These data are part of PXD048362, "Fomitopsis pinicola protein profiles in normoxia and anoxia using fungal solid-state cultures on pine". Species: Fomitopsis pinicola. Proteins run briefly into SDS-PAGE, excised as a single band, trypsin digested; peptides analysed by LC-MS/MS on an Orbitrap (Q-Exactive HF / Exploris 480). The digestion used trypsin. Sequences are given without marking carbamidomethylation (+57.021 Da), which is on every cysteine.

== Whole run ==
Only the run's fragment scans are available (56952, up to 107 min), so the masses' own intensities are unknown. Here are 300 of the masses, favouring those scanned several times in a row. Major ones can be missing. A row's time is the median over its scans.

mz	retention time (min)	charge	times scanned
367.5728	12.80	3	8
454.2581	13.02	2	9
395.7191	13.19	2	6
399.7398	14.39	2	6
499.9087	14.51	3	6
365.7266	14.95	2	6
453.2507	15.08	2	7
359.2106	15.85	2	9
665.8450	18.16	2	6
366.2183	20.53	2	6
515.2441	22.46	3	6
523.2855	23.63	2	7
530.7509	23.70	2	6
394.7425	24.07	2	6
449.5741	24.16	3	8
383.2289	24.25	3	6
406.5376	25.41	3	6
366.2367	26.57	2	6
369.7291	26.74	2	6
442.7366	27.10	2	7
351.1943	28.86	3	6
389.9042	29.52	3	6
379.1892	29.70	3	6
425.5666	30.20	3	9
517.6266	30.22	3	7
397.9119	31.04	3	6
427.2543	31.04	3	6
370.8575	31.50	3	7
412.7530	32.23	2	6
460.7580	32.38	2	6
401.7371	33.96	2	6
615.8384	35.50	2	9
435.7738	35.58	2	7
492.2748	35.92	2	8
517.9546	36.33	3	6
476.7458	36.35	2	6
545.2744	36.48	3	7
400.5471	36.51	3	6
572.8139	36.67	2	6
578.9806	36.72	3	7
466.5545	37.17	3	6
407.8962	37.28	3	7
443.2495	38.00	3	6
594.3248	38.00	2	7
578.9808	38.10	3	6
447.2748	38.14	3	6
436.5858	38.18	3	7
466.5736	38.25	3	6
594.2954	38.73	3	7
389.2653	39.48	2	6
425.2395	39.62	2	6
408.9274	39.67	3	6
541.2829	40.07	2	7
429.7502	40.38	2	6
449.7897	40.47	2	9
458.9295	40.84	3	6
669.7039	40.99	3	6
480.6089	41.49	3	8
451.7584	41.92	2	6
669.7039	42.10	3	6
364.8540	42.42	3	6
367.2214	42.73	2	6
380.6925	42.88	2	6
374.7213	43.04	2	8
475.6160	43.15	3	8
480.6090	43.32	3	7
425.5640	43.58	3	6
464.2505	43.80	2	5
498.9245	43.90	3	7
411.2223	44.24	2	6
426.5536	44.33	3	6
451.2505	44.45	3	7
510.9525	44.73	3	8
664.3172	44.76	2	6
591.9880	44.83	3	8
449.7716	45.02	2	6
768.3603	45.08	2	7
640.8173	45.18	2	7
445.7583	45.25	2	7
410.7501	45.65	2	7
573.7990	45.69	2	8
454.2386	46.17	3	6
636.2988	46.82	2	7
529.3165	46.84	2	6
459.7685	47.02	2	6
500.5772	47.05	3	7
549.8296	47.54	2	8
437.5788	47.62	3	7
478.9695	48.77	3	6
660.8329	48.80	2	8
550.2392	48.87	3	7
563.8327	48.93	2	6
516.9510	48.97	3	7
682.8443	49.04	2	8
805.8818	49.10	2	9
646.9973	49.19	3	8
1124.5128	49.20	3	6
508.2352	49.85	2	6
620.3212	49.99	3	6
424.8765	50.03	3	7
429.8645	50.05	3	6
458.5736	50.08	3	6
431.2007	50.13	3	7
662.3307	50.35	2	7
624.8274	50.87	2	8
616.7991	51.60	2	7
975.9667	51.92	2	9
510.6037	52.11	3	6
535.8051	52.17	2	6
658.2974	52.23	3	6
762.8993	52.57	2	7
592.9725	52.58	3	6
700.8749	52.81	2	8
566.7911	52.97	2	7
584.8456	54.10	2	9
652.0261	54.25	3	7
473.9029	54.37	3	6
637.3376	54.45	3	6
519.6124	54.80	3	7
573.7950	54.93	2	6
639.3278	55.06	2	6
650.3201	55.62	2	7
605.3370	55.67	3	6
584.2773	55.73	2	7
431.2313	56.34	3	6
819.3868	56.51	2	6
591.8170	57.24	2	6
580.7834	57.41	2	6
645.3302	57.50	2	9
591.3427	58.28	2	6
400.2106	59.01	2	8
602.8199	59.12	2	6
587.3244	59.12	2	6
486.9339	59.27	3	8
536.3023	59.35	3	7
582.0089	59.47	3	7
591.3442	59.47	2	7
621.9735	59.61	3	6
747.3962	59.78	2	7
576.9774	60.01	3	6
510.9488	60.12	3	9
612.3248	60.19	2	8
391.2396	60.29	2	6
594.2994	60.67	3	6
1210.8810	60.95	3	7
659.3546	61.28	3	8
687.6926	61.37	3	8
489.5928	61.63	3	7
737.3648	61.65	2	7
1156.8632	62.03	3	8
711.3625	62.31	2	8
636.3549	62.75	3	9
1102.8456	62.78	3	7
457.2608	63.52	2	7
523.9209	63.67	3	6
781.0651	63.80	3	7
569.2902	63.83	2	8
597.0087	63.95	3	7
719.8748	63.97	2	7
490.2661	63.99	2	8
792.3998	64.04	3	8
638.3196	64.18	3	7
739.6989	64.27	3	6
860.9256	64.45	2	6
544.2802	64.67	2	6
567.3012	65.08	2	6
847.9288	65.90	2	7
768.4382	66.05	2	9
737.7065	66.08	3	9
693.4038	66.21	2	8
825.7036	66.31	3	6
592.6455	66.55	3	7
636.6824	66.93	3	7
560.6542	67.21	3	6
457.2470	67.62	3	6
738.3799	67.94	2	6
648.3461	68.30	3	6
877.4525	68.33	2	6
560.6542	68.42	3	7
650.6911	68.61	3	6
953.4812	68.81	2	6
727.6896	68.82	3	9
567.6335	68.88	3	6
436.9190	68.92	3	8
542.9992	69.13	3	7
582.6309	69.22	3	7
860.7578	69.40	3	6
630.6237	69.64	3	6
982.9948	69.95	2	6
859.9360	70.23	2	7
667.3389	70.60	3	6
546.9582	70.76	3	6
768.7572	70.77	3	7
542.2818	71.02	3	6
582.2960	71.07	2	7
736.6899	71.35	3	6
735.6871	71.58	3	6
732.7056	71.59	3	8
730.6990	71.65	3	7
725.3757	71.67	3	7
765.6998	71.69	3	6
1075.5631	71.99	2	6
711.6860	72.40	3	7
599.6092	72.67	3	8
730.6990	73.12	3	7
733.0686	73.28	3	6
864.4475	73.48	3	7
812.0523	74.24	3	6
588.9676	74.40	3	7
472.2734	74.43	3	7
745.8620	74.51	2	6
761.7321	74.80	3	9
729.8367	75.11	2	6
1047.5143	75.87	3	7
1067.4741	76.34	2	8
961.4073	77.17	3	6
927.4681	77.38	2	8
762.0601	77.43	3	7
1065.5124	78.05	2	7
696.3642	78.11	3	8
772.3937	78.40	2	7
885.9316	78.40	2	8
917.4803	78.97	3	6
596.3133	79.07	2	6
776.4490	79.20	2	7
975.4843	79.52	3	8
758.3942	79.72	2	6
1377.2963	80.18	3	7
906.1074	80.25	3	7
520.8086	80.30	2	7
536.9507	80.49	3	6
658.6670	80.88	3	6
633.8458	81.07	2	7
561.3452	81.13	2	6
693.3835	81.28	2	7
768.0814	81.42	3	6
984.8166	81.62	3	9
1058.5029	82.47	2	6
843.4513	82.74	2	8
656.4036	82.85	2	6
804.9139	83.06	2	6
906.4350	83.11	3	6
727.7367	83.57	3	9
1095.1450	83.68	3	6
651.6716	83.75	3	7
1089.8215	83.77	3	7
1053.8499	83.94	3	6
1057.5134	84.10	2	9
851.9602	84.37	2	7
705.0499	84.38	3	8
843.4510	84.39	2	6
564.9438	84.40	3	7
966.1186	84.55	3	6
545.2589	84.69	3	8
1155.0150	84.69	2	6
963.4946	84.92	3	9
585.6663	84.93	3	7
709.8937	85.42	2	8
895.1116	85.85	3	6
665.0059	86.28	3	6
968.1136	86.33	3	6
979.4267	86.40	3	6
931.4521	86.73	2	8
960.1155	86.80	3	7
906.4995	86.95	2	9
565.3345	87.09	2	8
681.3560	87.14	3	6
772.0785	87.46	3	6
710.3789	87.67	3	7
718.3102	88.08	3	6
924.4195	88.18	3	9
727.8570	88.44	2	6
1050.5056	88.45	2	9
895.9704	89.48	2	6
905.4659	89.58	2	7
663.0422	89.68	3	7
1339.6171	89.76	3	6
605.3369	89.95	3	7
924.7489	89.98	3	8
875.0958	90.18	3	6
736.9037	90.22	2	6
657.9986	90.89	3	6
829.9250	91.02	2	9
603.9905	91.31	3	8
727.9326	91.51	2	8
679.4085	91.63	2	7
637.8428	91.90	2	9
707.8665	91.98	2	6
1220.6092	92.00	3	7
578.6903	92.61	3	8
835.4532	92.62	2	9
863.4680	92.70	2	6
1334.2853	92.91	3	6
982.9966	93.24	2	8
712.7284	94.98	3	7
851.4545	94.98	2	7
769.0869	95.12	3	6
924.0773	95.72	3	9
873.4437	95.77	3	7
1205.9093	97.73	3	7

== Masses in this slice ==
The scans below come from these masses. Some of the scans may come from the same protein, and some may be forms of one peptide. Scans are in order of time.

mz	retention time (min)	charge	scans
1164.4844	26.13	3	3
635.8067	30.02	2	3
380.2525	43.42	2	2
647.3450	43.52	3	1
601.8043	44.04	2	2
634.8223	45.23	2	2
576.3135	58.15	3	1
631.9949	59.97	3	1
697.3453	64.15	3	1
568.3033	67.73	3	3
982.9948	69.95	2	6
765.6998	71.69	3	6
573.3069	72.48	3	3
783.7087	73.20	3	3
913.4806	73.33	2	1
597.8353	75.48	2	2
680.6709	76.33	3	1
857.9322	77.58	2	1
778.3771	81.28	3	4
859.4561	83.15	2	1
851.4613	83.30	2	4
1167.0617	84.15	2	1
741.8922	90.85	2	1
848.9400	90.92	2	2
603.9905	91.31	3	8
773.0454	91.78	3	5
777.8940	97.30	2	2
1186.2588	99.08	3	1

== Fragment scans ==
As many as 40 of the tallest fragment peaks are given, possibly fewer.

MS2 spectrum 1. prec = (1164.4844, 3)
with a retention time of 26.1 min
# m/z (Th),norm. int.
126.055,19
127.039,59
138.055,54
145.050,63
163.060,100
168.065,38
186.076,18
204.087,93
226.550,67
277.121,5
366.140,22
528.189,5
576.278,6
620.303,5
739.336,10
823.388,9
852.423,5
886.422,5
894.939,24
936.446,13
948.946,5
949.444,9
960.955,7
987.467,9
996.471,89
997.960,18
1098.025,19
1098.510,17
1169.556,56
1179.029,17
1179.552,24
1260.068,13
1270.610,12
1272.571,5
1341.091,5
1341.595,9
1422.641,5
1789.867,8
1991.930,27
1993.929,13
Ion assignments: 138.055 (HexNAc fragment); 168.065 (HexNAc-2H2O); 186.076 (HexNAc-H2O); 204.087 (HexNAc); 277.121 (b2); 366.140 (HexHexNAc); 528.189 (Hex2HexNAc); 576.278 (y5); 620.303 (b5); 739.336 (y6); 852.423 (y7); 894.939 (Y0^2); 996.471 (Y1^2); 1098.025 (Y2^2); 1169.556 (y10); 1179.029 (Y3^2); 1260.068 (Y4^2); 1270.610 (b11); 1341.091 (Y5^2); 1341.595 (Y5^2 M+1); 1991.930 (Y1)
Candidate: FEN[+1702.5813]KTPGYIYGNTER (90%)

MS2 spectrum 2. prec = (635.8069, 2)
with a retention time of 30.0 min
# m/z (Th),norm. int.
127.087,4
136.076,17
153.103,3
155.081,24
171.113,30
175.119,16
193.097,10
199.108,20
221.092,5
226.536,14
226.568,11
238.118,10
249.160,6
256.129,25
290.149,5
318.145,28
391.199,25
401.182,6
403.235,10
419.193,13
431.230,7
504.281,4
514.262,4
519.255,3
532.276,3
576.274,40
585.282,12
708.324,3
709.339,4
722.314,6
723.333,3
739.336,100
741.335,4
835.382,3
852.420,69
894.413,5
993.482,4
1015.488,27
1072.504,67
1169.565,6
Ion assignments: 127.087 (internal-PG-28); 136.076 (immonium Y); 155.081 (internal-PG); 171.113 (a2); 175.119 (y1); 193.097 (internal-GY-28); 199.108 (b2); 221.092 (internal-GY); 238.118 (b3-18); 256.129 (b3); 318.145 (internal-PGY); 391.199 (a4); 401.182 (b4-18); 419.193 (b4); 431.230 (internal-PGYI); 504.281 (a5); 514.262 (b5-18); 519.255 (y4); 532.276 (b5); 576.274 (y5); 585.282 (y10^2); 722.314 (y6-17); 739.336 (y6); 852.420 (y7); 1015.488 (y8); 1072.504 (y9); 1169.565 (y10)
Candidate: TPGYIYGNTER (99%)

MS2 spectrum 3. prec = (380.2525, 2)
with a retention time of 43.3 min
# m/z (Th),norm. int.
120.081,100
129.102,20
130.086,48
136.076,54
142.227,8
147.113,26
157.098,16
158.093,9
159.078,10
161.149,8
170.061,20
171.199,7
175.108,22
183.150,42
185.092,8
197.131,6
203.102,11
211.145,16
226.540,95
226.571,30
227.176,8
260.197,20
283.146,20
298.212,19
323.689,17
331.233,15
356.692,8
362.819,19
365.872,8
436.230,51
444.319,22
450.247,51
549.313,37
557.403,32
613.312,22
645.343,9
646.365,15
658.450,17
Ion assignments: 129.102 (y1-18); 130.086 (y1-17); 147.113 (y1); 175.108 (a2); 185.092 (b2-18); 203.102 (b2); 260.197 (y2); 298.212 (internal-LLA); 331.233 (y3); 444.319 (y4); 557.403 (y5); 658.450 (y6)
Candidate: TTLLALK (99%)

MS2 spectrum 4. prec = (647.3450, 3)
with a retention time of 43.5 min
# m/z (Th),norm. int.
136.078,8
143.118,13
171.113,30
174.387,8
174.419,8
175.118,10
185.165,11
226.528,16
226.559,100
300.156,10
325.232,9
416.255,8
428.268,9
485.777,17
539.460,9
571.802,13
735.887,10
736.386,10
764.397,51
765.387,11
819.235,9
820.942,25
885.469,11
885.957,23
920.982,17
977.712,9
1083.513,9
Ion assignments: 143.118 (a2); 171.113 (b2); 175.118 (y1); 300.156 (b3); 428.268 (y7^2); 485.777 (y8^2); 571.802 (y10^2); 735.887 (y13^2); 736.386 (y13^2 M+1); 764.397 (y14^2); 820.942 (y15^2); 885.469 (y16^2); 920.982 (y17^2)
Candidate: VAELGSQIGDDRPISQVR (99%)

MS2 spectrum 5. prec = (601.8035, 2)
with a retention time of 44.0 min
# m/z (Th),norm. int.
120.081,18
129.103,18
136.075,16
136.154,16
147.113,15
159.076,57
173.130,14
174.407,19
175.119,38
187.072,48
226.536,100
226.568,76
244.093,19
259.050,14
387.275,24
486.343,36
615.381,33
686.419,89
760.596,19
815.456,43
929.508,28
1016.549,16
Ion assignments: 159.076 (a2); 175.119 (y1); 187.072 (b2); 244.093 (internal-NE); 387.275 (y3); 486.343 (y4); 615.381 (y5); 686.419 (y6); 815.456 (y7); 929.508 (y8); 1016.549 (y9)
Candidate: DASNEAEVLVR (99%)

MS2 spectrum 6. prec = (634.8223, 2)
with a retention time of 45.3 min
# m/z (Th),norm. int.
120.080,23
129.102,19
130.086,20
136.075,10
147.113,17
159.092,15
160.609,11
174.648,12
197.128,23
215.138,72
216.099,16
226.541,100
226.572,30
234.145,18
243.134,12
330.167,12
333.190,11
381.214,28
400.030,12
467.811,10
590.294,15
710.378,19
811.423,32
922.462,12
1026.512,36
Ion assignments: 120.080 (immonium F); 129.102 (y1-18); 130.086 (y1-17); 147.113 (y1); 215.138 (a2); 216.099 (internal-SQ); 234.145 (y2); 243.134 (b2); 330.167 (b3); 381.214 (y3); 710.378 (y6); 811.423 (y7); 922.462 (y8-17); 1026.512 (y9)
Candidate: ELSQTSLEFSK (99%)

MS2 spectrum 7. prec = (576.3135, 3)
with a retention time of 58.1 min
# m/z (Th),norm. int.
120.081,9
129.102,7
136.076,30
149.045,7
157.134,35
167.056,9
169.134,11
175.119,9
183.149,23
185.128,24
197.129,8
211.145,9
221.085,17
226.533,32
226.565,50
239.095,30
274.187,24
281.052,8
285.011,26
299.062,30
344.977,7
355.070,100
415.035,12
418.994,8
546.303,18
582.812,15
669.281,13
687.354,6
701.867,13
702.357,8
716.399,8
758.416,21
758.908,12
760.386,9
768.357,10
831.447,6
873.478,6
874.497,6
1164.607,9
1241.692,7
Ion assignments: 136.076 (immonium Y); 157.134 (a2); 175.119 (y1); 185.128 (b2); 274.187 (y2); 582.812 (y11^2); 716.399 (b7); 760.386 (y7); 873.478 (y8); 1164.607 (y11)
Candidate: ALYTIPGHLSNVADVR picked at isotope +1 (80%)

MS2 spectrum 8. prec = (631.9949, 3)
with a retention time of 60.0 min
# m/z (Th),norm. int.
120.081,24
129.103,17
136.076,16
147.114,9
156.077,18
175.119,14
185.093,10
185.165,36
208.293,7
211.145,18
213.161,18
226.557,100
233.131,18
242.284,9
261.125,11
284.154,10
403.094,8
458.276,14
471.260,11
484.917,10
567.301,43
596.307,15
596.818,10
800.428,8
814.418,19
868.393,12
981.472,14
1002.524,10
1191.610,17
Ion assignments: 136.076 (immonium Y); 175.119 (y1); 185.165 (a2); 213.161 (b2); 284.154 (y5^2); 471.260 (internal-PYPL); 567.301 (y5); 596.307 (y11^2); 800.428 (b7); 868.393 (y8); 981.472 (y9); 1191.610 (y11)
Candidate: VIETPYPLIDADPHASR (90%)

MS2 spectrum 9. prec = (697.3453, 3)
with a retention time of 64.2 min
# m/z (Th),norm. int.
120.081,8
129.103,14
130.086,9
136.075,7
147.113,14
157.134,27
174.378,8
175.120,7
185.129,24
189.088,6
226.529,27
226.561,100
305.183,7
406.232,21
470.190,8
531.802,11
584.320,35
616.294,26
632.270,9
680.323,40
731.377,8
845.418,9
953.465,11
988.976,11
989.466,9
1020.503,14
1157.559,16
Ion assignments: 120.081 (immonium F); 129.103 (y1-18); 130.086 (y1-17); 147.113 (y1); 157.134 (a2); 185.129 (b2); 470.190 (internal-PGEAD); 616.294 (y6); 845.418 (y16^2); 953.465 (y18^2); 988.976 (y19^2); 1020.503 (y10); 1157.559 (y11)
Candidate: IASESAQFVHGFSLPGEADK (90%)

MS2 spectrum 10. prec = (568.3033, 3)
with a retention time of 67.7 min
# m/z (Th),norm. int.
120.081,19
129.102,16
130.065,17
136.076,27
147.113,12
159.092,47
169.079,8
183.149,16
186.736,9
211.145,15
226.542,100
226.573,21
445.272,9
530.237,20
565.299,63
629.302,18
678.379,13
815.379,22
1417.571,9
Ion assignments: 129.102 (y1-18); 136.076 (immonium Y); 147.113 (y1); 159.092 (immonium W); 183.149 (internal-PL-28); 211.145 (internal-PL); 530.237 (b5); 565.299 (y5); 629.302 (b6); 678.379 (y6); 815.379 (b7)
Candidate: YSHAAVWPLLPGYTK (90%)

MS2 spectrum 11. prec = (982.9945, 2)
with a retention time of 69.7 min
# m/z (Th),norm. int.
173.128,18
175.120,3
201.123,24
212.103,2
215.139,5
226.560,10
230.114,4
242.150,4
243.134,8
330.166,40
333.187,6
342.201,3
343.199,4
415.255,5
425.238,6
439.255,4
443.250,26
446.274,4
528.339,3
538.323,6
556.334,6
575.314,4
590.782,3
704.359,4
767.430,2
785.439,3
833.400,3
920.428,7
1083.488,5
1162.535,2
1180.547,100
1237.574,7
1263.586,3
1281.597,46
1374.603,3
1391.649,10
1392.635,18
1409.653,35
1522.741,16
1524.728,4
Ion assignments: 173.128 (a2); 175.120 (y1); 201.123 (b2); 212.103 (internal-QT-18); 215.139 (internal-EL-28); 230.114 (internal-QT); 242.150 (internal-LQ); 243.134 (internal-EL); 330.166 (b3); 333.187 (y3); 342.201 (internal-VEL); 343.199 (internal-LQT); 415.255 (a4); 425.238 (b4-18); 443.250 (b4); 446.274 (y4); 528.339 (a5); 538.323 (b5-18); 556.334 (b5); 575.314 (y5); 590.782 (y10^2); 704.359 (y6); 767.430 (b7-18); 785.439 (b7); 833.400 (y7); 920.428 (y8); 1083.488 (y9); 1162.535 (y10-18); 1180.547 (y10); 1263.586 (y11-18); 1281.597 (y11); 1391.649 (y12-18); 1392.635 (y12-17); 1409.653 (y12); 1522.741 (y13)
Candidate: TVELLQTPYSEEEIASR (99%)

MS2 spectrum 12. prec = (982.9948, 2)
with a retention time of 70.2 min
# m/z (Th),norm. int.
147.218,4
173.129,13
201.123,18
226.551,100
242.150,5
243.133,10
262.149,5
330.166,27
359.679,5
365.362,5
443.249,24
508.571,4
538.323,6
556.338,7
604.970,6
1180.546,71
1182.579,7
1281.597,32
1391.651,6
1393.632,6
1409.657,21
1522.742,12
The same precursor as scan 11. Shared peaks include scan 11's b2, b3, b4, b5, y10, y11, y12 and y13.
Ion assignments: 173.129 (a2); 201.123 (b2); 242.150 (internal-LQ); 243.133 (internal-EL); 262.149 (y2); 330.166 (b3); 443.249 (b4); 538.323 (b5-18); 556.338 (b5); 1180.546 (y10); 1281.597 (y11); 1391.651 (y12-18); 1409.657 (y12); 1522.742 (y13)
Candidate: TVELLQTPYSEEEIASR (90%)

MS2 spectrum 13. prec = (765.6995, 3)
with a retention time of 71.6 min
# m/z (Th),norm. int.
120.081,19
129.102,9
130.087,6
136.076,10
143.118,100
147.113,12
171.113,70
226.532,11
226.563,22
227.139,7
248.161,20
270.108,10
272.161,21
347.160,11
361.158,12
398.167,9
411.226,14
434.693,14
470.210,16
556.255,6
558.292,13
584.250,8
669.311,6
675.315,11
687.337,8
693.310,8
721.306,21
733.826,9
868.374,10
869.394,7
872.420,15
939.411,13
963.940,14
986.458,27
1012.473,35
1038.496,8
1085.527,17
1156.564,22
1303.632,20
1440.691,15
Ion assignments: 120.081 (immonium F); 129.102 (y1-18); 130.087 (y1-17); 136.076 (immonium Y); 143.118 (a2); 147.113 (y1); 171.113 (b2); 248.161 (y2); 270.108 (internal-PGD); 272.161 (b3); 398.167 (internal-PGDQ); 411.226 (y3); 558.292 (y4); 584.250 (internal-PGDQW); 675.315 (y17^3); 687.337 (y5); 721.306 (internal-PGDQWH); 872.420 (y7); 963.940 (y16^2); 986.458 (y8); 1012.473 (y17^2); 1085.527 (y9); 1156.564 (y10); 1303.632 (y11); 1440.691 (y12)
Candidate: GITPGDQWHFAVNGQEFYTK (99%)

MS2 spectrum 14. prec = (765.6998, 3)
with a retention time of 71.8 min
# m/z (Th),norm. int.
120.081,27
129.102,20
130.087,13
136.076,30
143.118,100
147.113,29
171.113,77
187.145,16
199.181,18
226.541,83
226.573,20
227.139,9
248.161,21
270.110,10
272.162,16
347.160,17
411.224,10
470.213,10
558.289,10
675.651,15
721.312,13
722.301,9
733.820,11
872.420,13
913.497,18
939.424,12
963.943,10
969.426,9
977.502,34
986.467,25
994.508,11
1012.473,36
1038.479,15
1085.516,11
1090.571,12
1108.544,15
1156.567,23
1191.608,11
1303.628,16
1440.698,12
The same precursor as scan 13 and at about the same time. The peaks in common include that scan's y7, y8, y9, y10, y11, y12, y16^2 and y17^2.
Ion assignments: 120.081 (immonium F); 129.102 (y1-18); 130.087 (y1-17); 136.076 (immonium Y); 143.118 (a2); 147.113 (y1); 171.113 (b2); 248.161 (y2); 270.110 (internal-PGD); 272.162 (b3); 411.224 (y3); 558.289 (y4); 872.420 (y7); 963.943 (y16^2); 969.426 (y8-17); 986.467 (y8); 1012.473 (y17^2); 1085.516 (y9); 1156.567 (y10); 1303.628 (y11); 1440.698 (y12)
Candidate: GITPGDQWHFAVNGQEFYTK (99%)

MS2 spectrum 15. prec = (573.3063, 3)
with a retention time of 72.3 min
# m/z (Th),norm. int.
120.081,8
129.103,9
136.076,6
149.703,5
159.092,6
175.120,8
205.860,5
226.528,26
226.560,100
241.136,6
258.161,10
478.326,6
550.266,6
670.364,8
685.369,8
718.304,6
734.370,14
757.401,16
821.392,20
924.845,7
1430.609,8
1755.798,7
Ion assignments: 159.092 (immonium W); 175.120 (y1); 258.161 (a2); 670.364 (y6-64); 685.369 (b6); 734.370 (y6); 757.401 (y14-18^2); 821.392 (y7)
Candidate: WVLQSAVLSGQNM[+15.9949]LR (90%)

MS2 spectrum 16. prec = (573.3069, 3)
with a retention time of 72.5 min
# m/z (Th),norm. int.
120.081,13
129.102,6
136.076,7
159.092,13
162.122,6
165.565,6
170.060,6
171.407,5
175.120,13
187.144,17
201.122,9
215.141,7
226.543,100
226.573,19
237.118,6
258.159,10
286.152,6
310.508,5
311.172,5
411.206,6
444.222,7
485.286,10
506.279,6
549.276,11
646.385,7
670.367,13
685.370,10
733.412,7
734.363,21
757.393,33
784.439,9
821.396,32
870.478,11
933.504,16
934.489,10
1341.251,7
Same precursor as scan 15 and at about the same time. Recurring here: scan 15's b6, y1, y6 and y7.
Ion assignments: 159.092 (immonium W); 175.120 (y1); 258.159 (a2); 286.152 (b2); 411.206 (y7^2); 485.286 (y4-64); 549.276 (y4); 670.367 (y6-64); 685.370 (b6); 734.363 (y6); 784.439 (b7); 821.396 (y7); 870.478 (y8-64); 934.489 (y8)
Candidate: WVLQSAVLSGQNM[+15.9949]LR (99%)

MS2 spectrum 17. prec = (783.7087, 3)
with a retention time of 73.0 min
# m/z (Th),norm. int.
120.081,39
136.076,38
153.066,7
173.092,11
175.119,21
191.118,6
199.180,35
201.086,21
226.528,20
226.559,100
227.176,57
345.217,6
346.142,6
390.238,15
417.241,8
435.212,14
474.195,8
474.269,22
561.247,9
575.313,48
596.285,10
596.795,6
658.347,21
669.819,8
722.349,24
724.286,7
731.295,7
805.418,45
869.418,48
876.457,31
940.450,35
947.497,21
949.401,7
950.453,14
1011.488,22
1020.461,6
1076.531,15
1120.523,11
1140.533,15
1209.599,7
Ion assignments: 120.081 (immonium F); 136.076 (immonium Y); 173.092 (internal-TA); 175.119 (y1); 199.180 (a2); 201.086 (internal-AE); 227.176 (b2); 346.142 (internal-PTM[+15.9949]); 390.238 (b3); 417.241 (y3); 435.212 (y7^2); 474.269 (y4); 575.313 (y5); 658.347 (y6-64); 722.349 (y6); 805.418 (y7-64); 869.418 (y7); 876.457 (y8-64); 940.450 (y8); 947.497 (y9-64); 950.453 (b8); 1011.488 (y9); 1020.461 (b9-17); 1076.531 (y10-64); 1120.523 (b10-18); 1140.533 (y10); 1209.599 (b11)
Candidate: LLYPTM[+15.9949]QSSTAEAAFM[+15.9949]TGLER (99%)

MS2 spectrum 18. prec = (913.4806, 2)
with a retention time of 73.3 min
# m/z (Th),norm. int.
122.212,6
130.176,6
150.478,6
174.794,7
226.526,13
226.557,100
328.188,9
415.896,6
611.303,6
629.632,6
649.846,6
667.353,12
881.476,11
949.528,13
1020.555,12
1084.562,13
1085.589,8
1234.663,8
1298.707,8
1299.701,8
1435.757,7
Ion assignments: 328.188 (b3); 611.303 (b6-18); 649.846 (y11^2); 667.353 (y5); 881.476 (prec-64^2); 949.528 (y8-64); 1084.562 (y9); 1298.707 (y11); 1299.701 (y11 M+1)
Candidate: IDVAETLAAM[+15.9949]KPTFFR (90%)

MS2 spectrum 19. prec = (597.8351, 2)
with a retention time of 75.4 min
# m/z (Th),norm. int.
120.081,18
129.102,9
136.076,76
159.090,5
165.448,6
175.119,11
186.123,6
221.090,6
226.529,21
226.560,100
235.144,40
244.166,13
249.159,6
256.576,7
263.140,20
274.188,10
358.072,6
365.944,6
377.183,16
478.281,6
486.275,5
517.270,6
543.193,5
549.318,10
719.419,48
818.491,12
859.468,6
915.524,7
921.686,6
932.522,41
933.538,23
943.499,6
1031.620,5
Ion assignments: 120.081 (immonium F); 136.076 (immonium Y); 175.119 (y1); 235.144 (a2); 263.140 (b2); 377.183 (b3); 549.318 (y4); 719.419 (y6); 818.491 (y7); 932.522 (y8)
Candidate: YVNVGLFNLR (99%)

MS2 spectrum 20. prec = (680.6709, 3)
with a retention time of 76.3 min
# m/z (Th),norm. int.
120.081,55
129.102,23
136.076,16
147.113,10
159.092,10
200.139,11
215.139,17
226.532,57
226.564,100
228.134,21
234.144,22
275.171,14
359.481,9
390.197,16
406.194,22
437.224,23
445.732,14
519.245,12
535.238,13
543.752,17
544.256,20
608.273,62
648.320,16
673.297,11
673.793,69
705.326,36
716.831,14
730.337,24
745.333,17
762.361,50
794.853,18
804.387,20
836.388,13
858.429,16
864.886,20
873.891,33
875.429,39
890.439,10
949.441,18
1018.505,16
Ion assignments: 120.081 (immonium F); 129.102 (y1-18); 147.113 (y1); 159.092 (immonium W); 200.139 (y2-18); 275.171 (y3); 390.197 (y4); 437.224 (b3); 445.732 (b7^2); 519.245 (y5); 705.326 (y6); 804.387 (y7); 875.429 (y8); 890.439 (b7); 1018.505 (b8)
Candidate: LWHPEVQQFAVWEDGAK (99%)

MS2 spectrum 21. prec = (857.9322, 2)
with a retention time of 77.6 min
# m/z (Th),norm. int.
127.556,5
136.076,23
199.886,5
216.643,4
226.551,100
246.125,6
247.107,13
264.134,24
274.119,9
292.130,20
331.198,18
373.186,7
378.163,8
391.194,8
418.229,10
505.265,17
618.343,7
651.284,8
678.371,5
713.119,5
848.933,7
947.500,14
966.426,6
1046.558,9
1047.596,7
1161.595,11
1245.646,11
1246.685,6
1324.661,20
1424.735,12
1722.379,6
Ion assignments: 136.076 (immonium Y); 264.134 (a2); 274.119 (b2-18); 292.130 (b2); 331.198 (y3); 373.186 (b3-18); 378.163 (internal-VYD); 391.194 (b3); 418.229 (y4); 505.265 (y5); 618.343 (y6); 651.284 (b5-18); 848.933 (prec-18^2); 947.500 (y9); 966.426 (b8-18); 1046.558 (y10); 1161.595 (y11); 1324.661 (y12)
Candidate: QYVYDVTDLISSPSK (99%)

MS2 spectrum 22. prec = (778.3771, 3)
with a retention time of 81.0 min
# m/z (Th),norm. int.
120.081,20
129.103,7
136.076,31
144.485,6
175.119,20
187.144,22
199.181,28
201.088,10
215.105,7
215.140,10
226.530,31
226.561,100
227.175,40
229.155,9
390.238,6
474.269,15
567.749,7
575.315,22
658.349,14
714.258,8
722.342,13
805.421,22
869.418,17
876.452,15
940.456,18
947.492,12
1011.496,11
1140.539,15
Relative to scan 17, the neutral mass is about 15.99 Da lighter. Recurring here: scan 17's y1, y4, y5, y6, y7, y8, y9 and y10.
Ion assignments: 120.081 (immonium F); 136.076 (immonium Y); 175.119 (y1); 199.181 (a2); 201.088 (internal-AE); 227.175 (b2); 390.238 (b3); 474.269 (y4); 575.315 (y5); 658.349 (y6-64); 722.342 (y6); 805.421 (y7-64); 869.418 (y7); 876.452 (y8-64); 940.456 (y8); 947.492 (y9-64); 1011.496 (y9); 1140.539 (y10)
Candidate: LLYPTMQSSTAEAAFM[+15.9949]TGLER (99%)

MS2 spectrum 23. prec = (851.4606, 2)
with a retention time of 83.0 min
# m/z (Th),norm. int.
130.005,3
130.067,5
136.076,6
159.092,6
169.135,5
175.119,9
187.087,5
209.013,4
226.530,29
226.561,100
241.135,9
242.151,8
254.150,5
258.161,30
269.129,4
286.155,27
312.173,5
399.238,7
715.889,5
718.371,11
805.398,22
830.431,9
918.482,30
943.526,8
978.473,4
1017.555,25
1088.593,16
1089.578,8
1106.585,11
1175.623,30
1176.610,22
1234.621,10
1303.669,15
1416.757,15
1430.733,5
Against scan 15, this peptide measures about 15.99 Da lighter. Shared peaks include that scan's y1. Shifted by that mass: scan 15's y6 to 718.371, y7 to 805.398.
Ion assignments: 159.092 (immonium W); 175.119 (y1); 242.151 (internal-LQ); 258.161 (a2); 286.155 (b2); 399.238 (b3); 718.371 (y6); 805.398 (y7); 918.482 (y8); 1017.555 (y9); 1088.593 (y10); 1175.623 (y11); 1303.669 (y12); 1416.757 (y13)
Candidate: WVLQSAVLSGQNMLR (99%)

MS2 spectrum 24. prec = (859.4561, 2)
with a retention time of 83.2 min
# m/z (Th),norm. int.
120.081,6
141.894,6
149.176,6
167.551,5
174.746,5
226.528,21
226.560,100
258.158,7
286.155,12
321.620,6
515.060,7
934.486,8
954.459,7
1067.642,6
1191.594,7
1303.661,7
Compared with scan 23, the neutral mass is about 15.99 Da heavier. Recurring here: that scan's b2. Moved by the same mass: that scan's y8 to 934.486, y11 to 1191.594.
Ion assignments: 258.158 (a2); 286.155 (b2); 934.486 (y8); 1191.594 (y11)
Candidate: WVLQSAVLSGQNM[+15.9949]LR (60%)

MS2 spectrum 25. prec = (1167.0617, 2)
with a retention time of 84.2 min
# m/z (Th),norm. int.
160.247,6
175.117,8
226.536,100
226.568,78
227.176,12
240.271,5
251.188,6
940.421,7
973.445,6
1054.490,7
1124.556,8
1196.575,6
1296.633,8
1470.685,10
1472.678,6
Compared with scan 17, this peptide measures about 16.00 Da lighter. Recurring here: scan 17's b2 and y1. Moved by the same mass: that scan's y10 to 1124.556.
Ion assignments: 175.117 (y1); 227.176 (b2); 1124.556 (y10); 1296.633 (y12); 1470.685 (y14)
Candidate: LLYPTM[+15.9949]QSSTAEAAFMTGLER (90%)

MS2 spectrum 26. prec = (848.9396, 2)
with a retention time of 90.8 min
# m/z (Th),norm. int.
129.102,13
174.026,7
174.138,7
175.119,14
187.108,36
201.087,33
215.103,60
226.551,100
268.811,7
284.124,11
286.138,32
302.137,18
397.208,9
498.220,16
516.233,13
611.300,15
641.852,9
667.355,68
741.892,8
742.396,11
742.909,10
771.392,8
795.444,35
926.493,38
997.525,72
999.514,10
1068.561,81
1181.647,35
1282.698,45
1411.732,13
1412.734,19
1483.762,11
Ion assignments: 175.119 (y1); 187.108 (a2); 201.087 (internal-AE); 215.103 (b2); 284.124 (internal-AET-18); 286.138 (b3); 302.137 (internal-AET); 498.220 (b5-18); 516.233 (b5); 611.300 (b6-18); 641.852 (y11^2); 667.355 (y5); 741.892 (y13^2); 742.396 (y13^2 M+1); 771.392 (b8); 795.444 (y6); 926.493 (y7); 997.525 (y8); 1068.561 (y9); 1181.647 (y10); 1282.698 (y11); 1411.732 (y12); 1412.734 (y12 M+1)
Candidate: DVAETLAAMKPTFFR (99%)

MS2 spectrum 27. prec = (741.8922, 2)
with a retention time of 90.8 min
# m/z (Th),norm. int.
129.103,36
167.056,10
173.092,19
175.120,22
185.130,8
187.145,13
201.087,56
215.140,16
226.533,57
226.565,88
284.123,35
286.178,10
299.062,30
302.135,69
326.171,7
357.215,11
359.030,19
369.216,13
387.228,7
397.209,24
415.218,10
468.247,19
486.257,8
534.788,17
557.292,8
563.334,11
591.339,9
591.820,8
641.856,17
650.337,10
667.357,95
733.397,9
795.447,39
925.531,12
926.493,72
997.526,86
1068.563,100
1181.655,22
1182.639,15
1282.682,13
Compared with scan 26, this peptide measures about 214.09 Da lighter. The peaks in common include scan 26's y5, y6, y7, y8, y9, y10, y11 and y11^2. Moved by the same mass: that scan's b5 to 302.135 (b3 here), b8 to 557.292 (b6 here).
Ion assignments: 173.092 (a2); 175.120 (y1); 185.130 (internal-LA); 187.145 (internal-TL-28); 201.087 (b2); 215.140 (internal-TL); 284.123 (b3-18); 286.178 (internal-TLA); 302.135 (b3); 357.215 (internal-TLAA); 397.209 (b4-18); 415.218 (b4); 468.247 (b5-18); 486.257 (b5); 534.788 (y9^2); 557.292 (b6); 591.339 (y10^2); 641.856 (y11^2); 650.337 (y5-17); 667.357 (y5); 795.447 (y6); 926.493 (y7); 997.526 (y8); 1068.563 (y9); 1181.655 (y10); 1282.682 (y11)
Candidate: AETLAAMKPTFFR (99%)

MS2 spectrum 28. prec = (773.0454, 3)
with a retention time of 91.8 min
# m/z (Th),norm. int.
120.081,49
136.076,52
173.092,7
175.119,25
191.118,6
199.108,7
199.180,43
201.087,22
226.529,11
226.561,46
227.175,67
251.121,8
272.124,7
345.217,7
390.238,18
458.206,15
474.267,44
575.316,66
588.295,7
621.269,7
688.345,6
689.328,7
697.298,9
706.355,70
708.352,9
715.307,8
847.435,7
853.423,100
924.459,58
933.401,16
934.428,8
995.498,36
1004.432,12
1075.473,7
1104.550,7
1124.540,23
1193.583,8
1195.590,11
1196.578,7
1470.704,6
Relative to scan 25, the neutral mass is about 15.99 Da lighter. Recurring here: that scan's b2, y1 and y10.
Ion assignments: 120.081 (immonium F); 136.076 (immonium Y); 173.092 (internal-TA); 175.119 (y1); 199.108 (internal-PT); 199.180 (a2); 201.087 (internal-AE); 227.175 (b2); 272.124 (internal-AEA); 390.238 (b3); 458.206 (internal-PTMQ); 474.267 (y4); 575.316 (y5); 688.345 (y6-18); 689.328 (y6-17); 706.355 (y6); 847.435 (b7); 853.423 (y7); 924.459 (y8); 995.498 (y9); 1124.540 (y10); 1193.583 (b11)
Candidate: LLYPTMQSSTAEAAFMTGLER (99%)

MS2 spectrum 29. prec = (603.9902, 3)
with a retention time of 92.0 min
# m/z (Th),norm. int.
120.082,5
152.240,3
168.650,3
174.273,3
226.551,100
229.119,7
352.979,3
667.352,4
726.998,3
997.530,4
Ion assignments: 120.082 (immonium F); 229.119 (b2); 667.352 (y5); 997.530 (y8)
Candidate: IDVAETLAAMKPTFFR (60%)

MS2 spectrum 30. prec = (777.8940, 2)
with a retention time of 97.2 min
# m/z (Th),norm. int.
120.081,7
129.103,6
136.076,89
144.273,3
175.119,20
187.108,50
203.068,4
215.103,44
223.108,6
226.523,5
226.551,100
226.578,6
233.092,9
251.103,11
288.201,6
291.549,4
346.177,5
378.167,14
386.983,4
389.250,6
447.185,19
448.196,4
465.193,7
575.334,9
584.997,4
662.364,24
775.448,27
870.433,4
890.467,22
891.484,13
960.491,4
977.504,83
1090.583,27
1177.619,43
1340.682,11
Ion assignments: 136.076 (immonium Y); 175.119 (y1); 187.108 (a2); 215.103 (b2); 223.108 (internal-YS-28); 233.092 (internal-YS-18); 251.103 (internal-YS); 288.201 (y2); 378.167 (b3); 389.250 (y3); 447.185 (b4-18); 465.193 (b4); 575.334 (y4); 662.364 (y5); 775.448 (y6); 890.467 (y7); 960.491 (y8-17); 977.504 (y8); 1090.583 (y9); 1177.619 (y10); 1340.682 (y11)
Candidate: DVYSLSDLSWTLR (99%)

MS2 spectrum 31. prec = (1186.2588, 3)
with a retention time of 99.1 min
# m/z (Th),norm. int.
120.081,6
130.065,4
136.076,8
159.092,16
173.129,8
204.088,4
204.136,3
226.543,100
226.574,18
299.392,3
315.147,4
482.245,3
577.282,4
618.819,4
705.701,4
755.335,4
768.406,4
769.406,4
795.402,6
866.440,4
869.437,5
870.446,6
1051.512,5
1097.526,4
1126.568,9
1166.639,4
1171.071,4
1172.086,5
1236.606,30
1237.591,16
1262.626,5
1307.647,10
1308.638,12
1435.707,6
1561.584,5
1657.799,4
Ion assignments: 136.076 (immonium Y); 159.092 (immonium W); 482.245 (y4); 618.819 (y11^2); 795.402 (y7); 866.440 (y8); 1166.639 (b13); 1236.606 (y11); 1307.647 (y12); 1435.707 (y13)
Candidate: GAGLGENNLGALVWQLNDIWQAPSWAAIEYSGR (60%)

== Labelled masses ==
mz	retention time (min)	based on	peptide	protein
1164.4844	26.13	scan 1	FEN[+1702.5813]KTPGYIYGNTER	Beta-mannosidase A (S8F5T1)
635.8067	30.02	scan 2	TPGYIYGNTER	Beta-mannosidase A (S8F5T1)
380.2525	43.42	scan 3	TTLLALK	Metalloprotease (S8FVW8)
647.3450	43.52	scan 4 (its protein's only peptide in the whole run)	VAELGSQIGDDRPISQVR	Pre-mRNA processing factor 4 (PRP4)-like domain-containing protein (S8FR69) (rests on one peptide)
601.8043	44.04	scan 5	DASNEAEVLVR	Metalloprotease (S8FVW8)
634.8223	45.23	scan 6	ELSQTSLEFSK	Metalloprotease (S8FVW8)
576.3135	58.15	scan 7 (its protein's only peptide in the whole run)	ALYTIPGHLSNVADVR picked at isotope +1 (uncertain)	Pre-mRNA processing factor 4 (PRP4)-like domain-containing protein (S8FR69), if the peptide is right (rests on one peptide)
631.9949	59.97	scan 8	VIETPYPLIDADPHASR	Uncharacterized protein (A0A165MIY9)
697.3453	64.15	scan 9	IASESAQFVHGFSLPGEADK	DUF500-domain-containing protein (A0A165NQL6)
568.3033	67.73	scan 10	YSHAAVWPLLPGYTK	Metalloprotease (S8FVW8)
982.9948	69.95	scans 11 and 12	TVELLQTPYSEEEIASR	Beta-mannosidase A (S8F5T1)
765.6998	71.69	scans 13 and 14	GITPGDQWHFAVNGQEFYTK	Beta-mannosidase A (S8F5T1)
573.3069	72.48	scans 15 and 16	WVLQSAVLSGQNM[+15.9949]LR	Beta-mannosidase A (S8F5T1)
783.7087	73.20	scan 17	LLYPTM[+15.9949]QSSTAEAAFM[+15.9949]TGLER	non-reducing end alpha-L-arabinofuranosidase (S8DV44)
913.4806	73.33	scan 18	IDVAETLAAM[+15.9949]KPTFFR	non-reducing end alpha-L-arabinofuranosidase (S8DV44)
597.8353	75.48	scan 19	YVNVGLFNLR	Metalloprotease (S8FVW8)
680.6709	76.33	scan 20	LWHPEVQQFAVWEDGAK	Metalloprotease (S8FVW8)
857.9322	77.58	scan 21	QYVYDVTDLISSPSK	Beta-mannosidase A (S8F5T1)
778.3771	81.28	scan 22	LLYPTMQSSTAEAAFM[+15.9949]TGLER	non-reducing end alpha-L-arabinofuranosidase (S8DV44)
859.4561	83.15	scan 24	WVLQSAVLSGQNM[+15.9949]LR (uncertain)	Beta-mannosidase A (S8F5T1), if the peptide is right
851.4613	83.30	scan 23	WVLQSAVLSGQNMLR	Beta-mannosidase A (S8F5T1)
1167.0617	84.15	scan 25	LLYPTM[+15.9949]QSSTAEAAFMTGLER	non-reducing end alpha-L-arabinofuranosidase (S8DV44)
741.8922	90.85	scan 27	AETLAAMKPTFFR	non-reducing end alpha-L-arabinofuranosidase (S8DV44)
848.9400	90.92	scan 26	DVAETLAAMKPTFFR	non-reducing end alpha-L-arabinofuranosidase (S8DV44)
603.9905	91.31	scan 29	IDVAETLAAMKPTFFR (uncertain)	non-reducing end alpha-L-arabinofuranosidase (S8DV44), if the peptide is right
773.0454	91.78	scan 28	LLYPTMQSSTAEAAFMTGLER	non-reducing end alpha-L-arabinofuranosidase (S8DV44)
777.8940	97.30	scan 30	DVYSLSDLSWTLR	Beta-mannosidase A (S8F5T1)
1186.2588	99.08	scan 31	GAGLGENNLGALVWQLNDIWQAPSWAAIEYSGR (uncertain)	Beta-mannosidase A (S8F5T1), if the peptide is right

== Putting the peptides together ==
- Scans 1, 2, 11, 12, 13, 14, 15, 16, 21, 23 and 30: 7 peptides of Beta-mannosidase A (FOMPIDRAFT_63334, S8F5T1, Fomitopsis schrenkii). These scans cover residues 19-31, 118-132, 329-365, 386-400 and 538-552 of its 908 residues. Scans 24 and 31 may belong here too.
- Scans 3, 5, 6, 10, 19 and 20: 6 peptides of Metalloprotease (FOMPIDRAFT_159018, S8FVW8, Fomitopsis schrenkii). These scans cover residues 173-183, 249-259, 392-398, 470-486, 506-520 and 628-637 of its 767 residues.
- Scans 17, 18, 22, 25, 26, 27 and 28: 4 peptides of non-reducing end alpha-L-arabinofuranosidase (FOMPIDRAFT_47951, S8DV44, Fomitopsis schrenkii). These scans cover residues 218-233 and 455-475 of its 632 residues. Scan 29 may belong here too.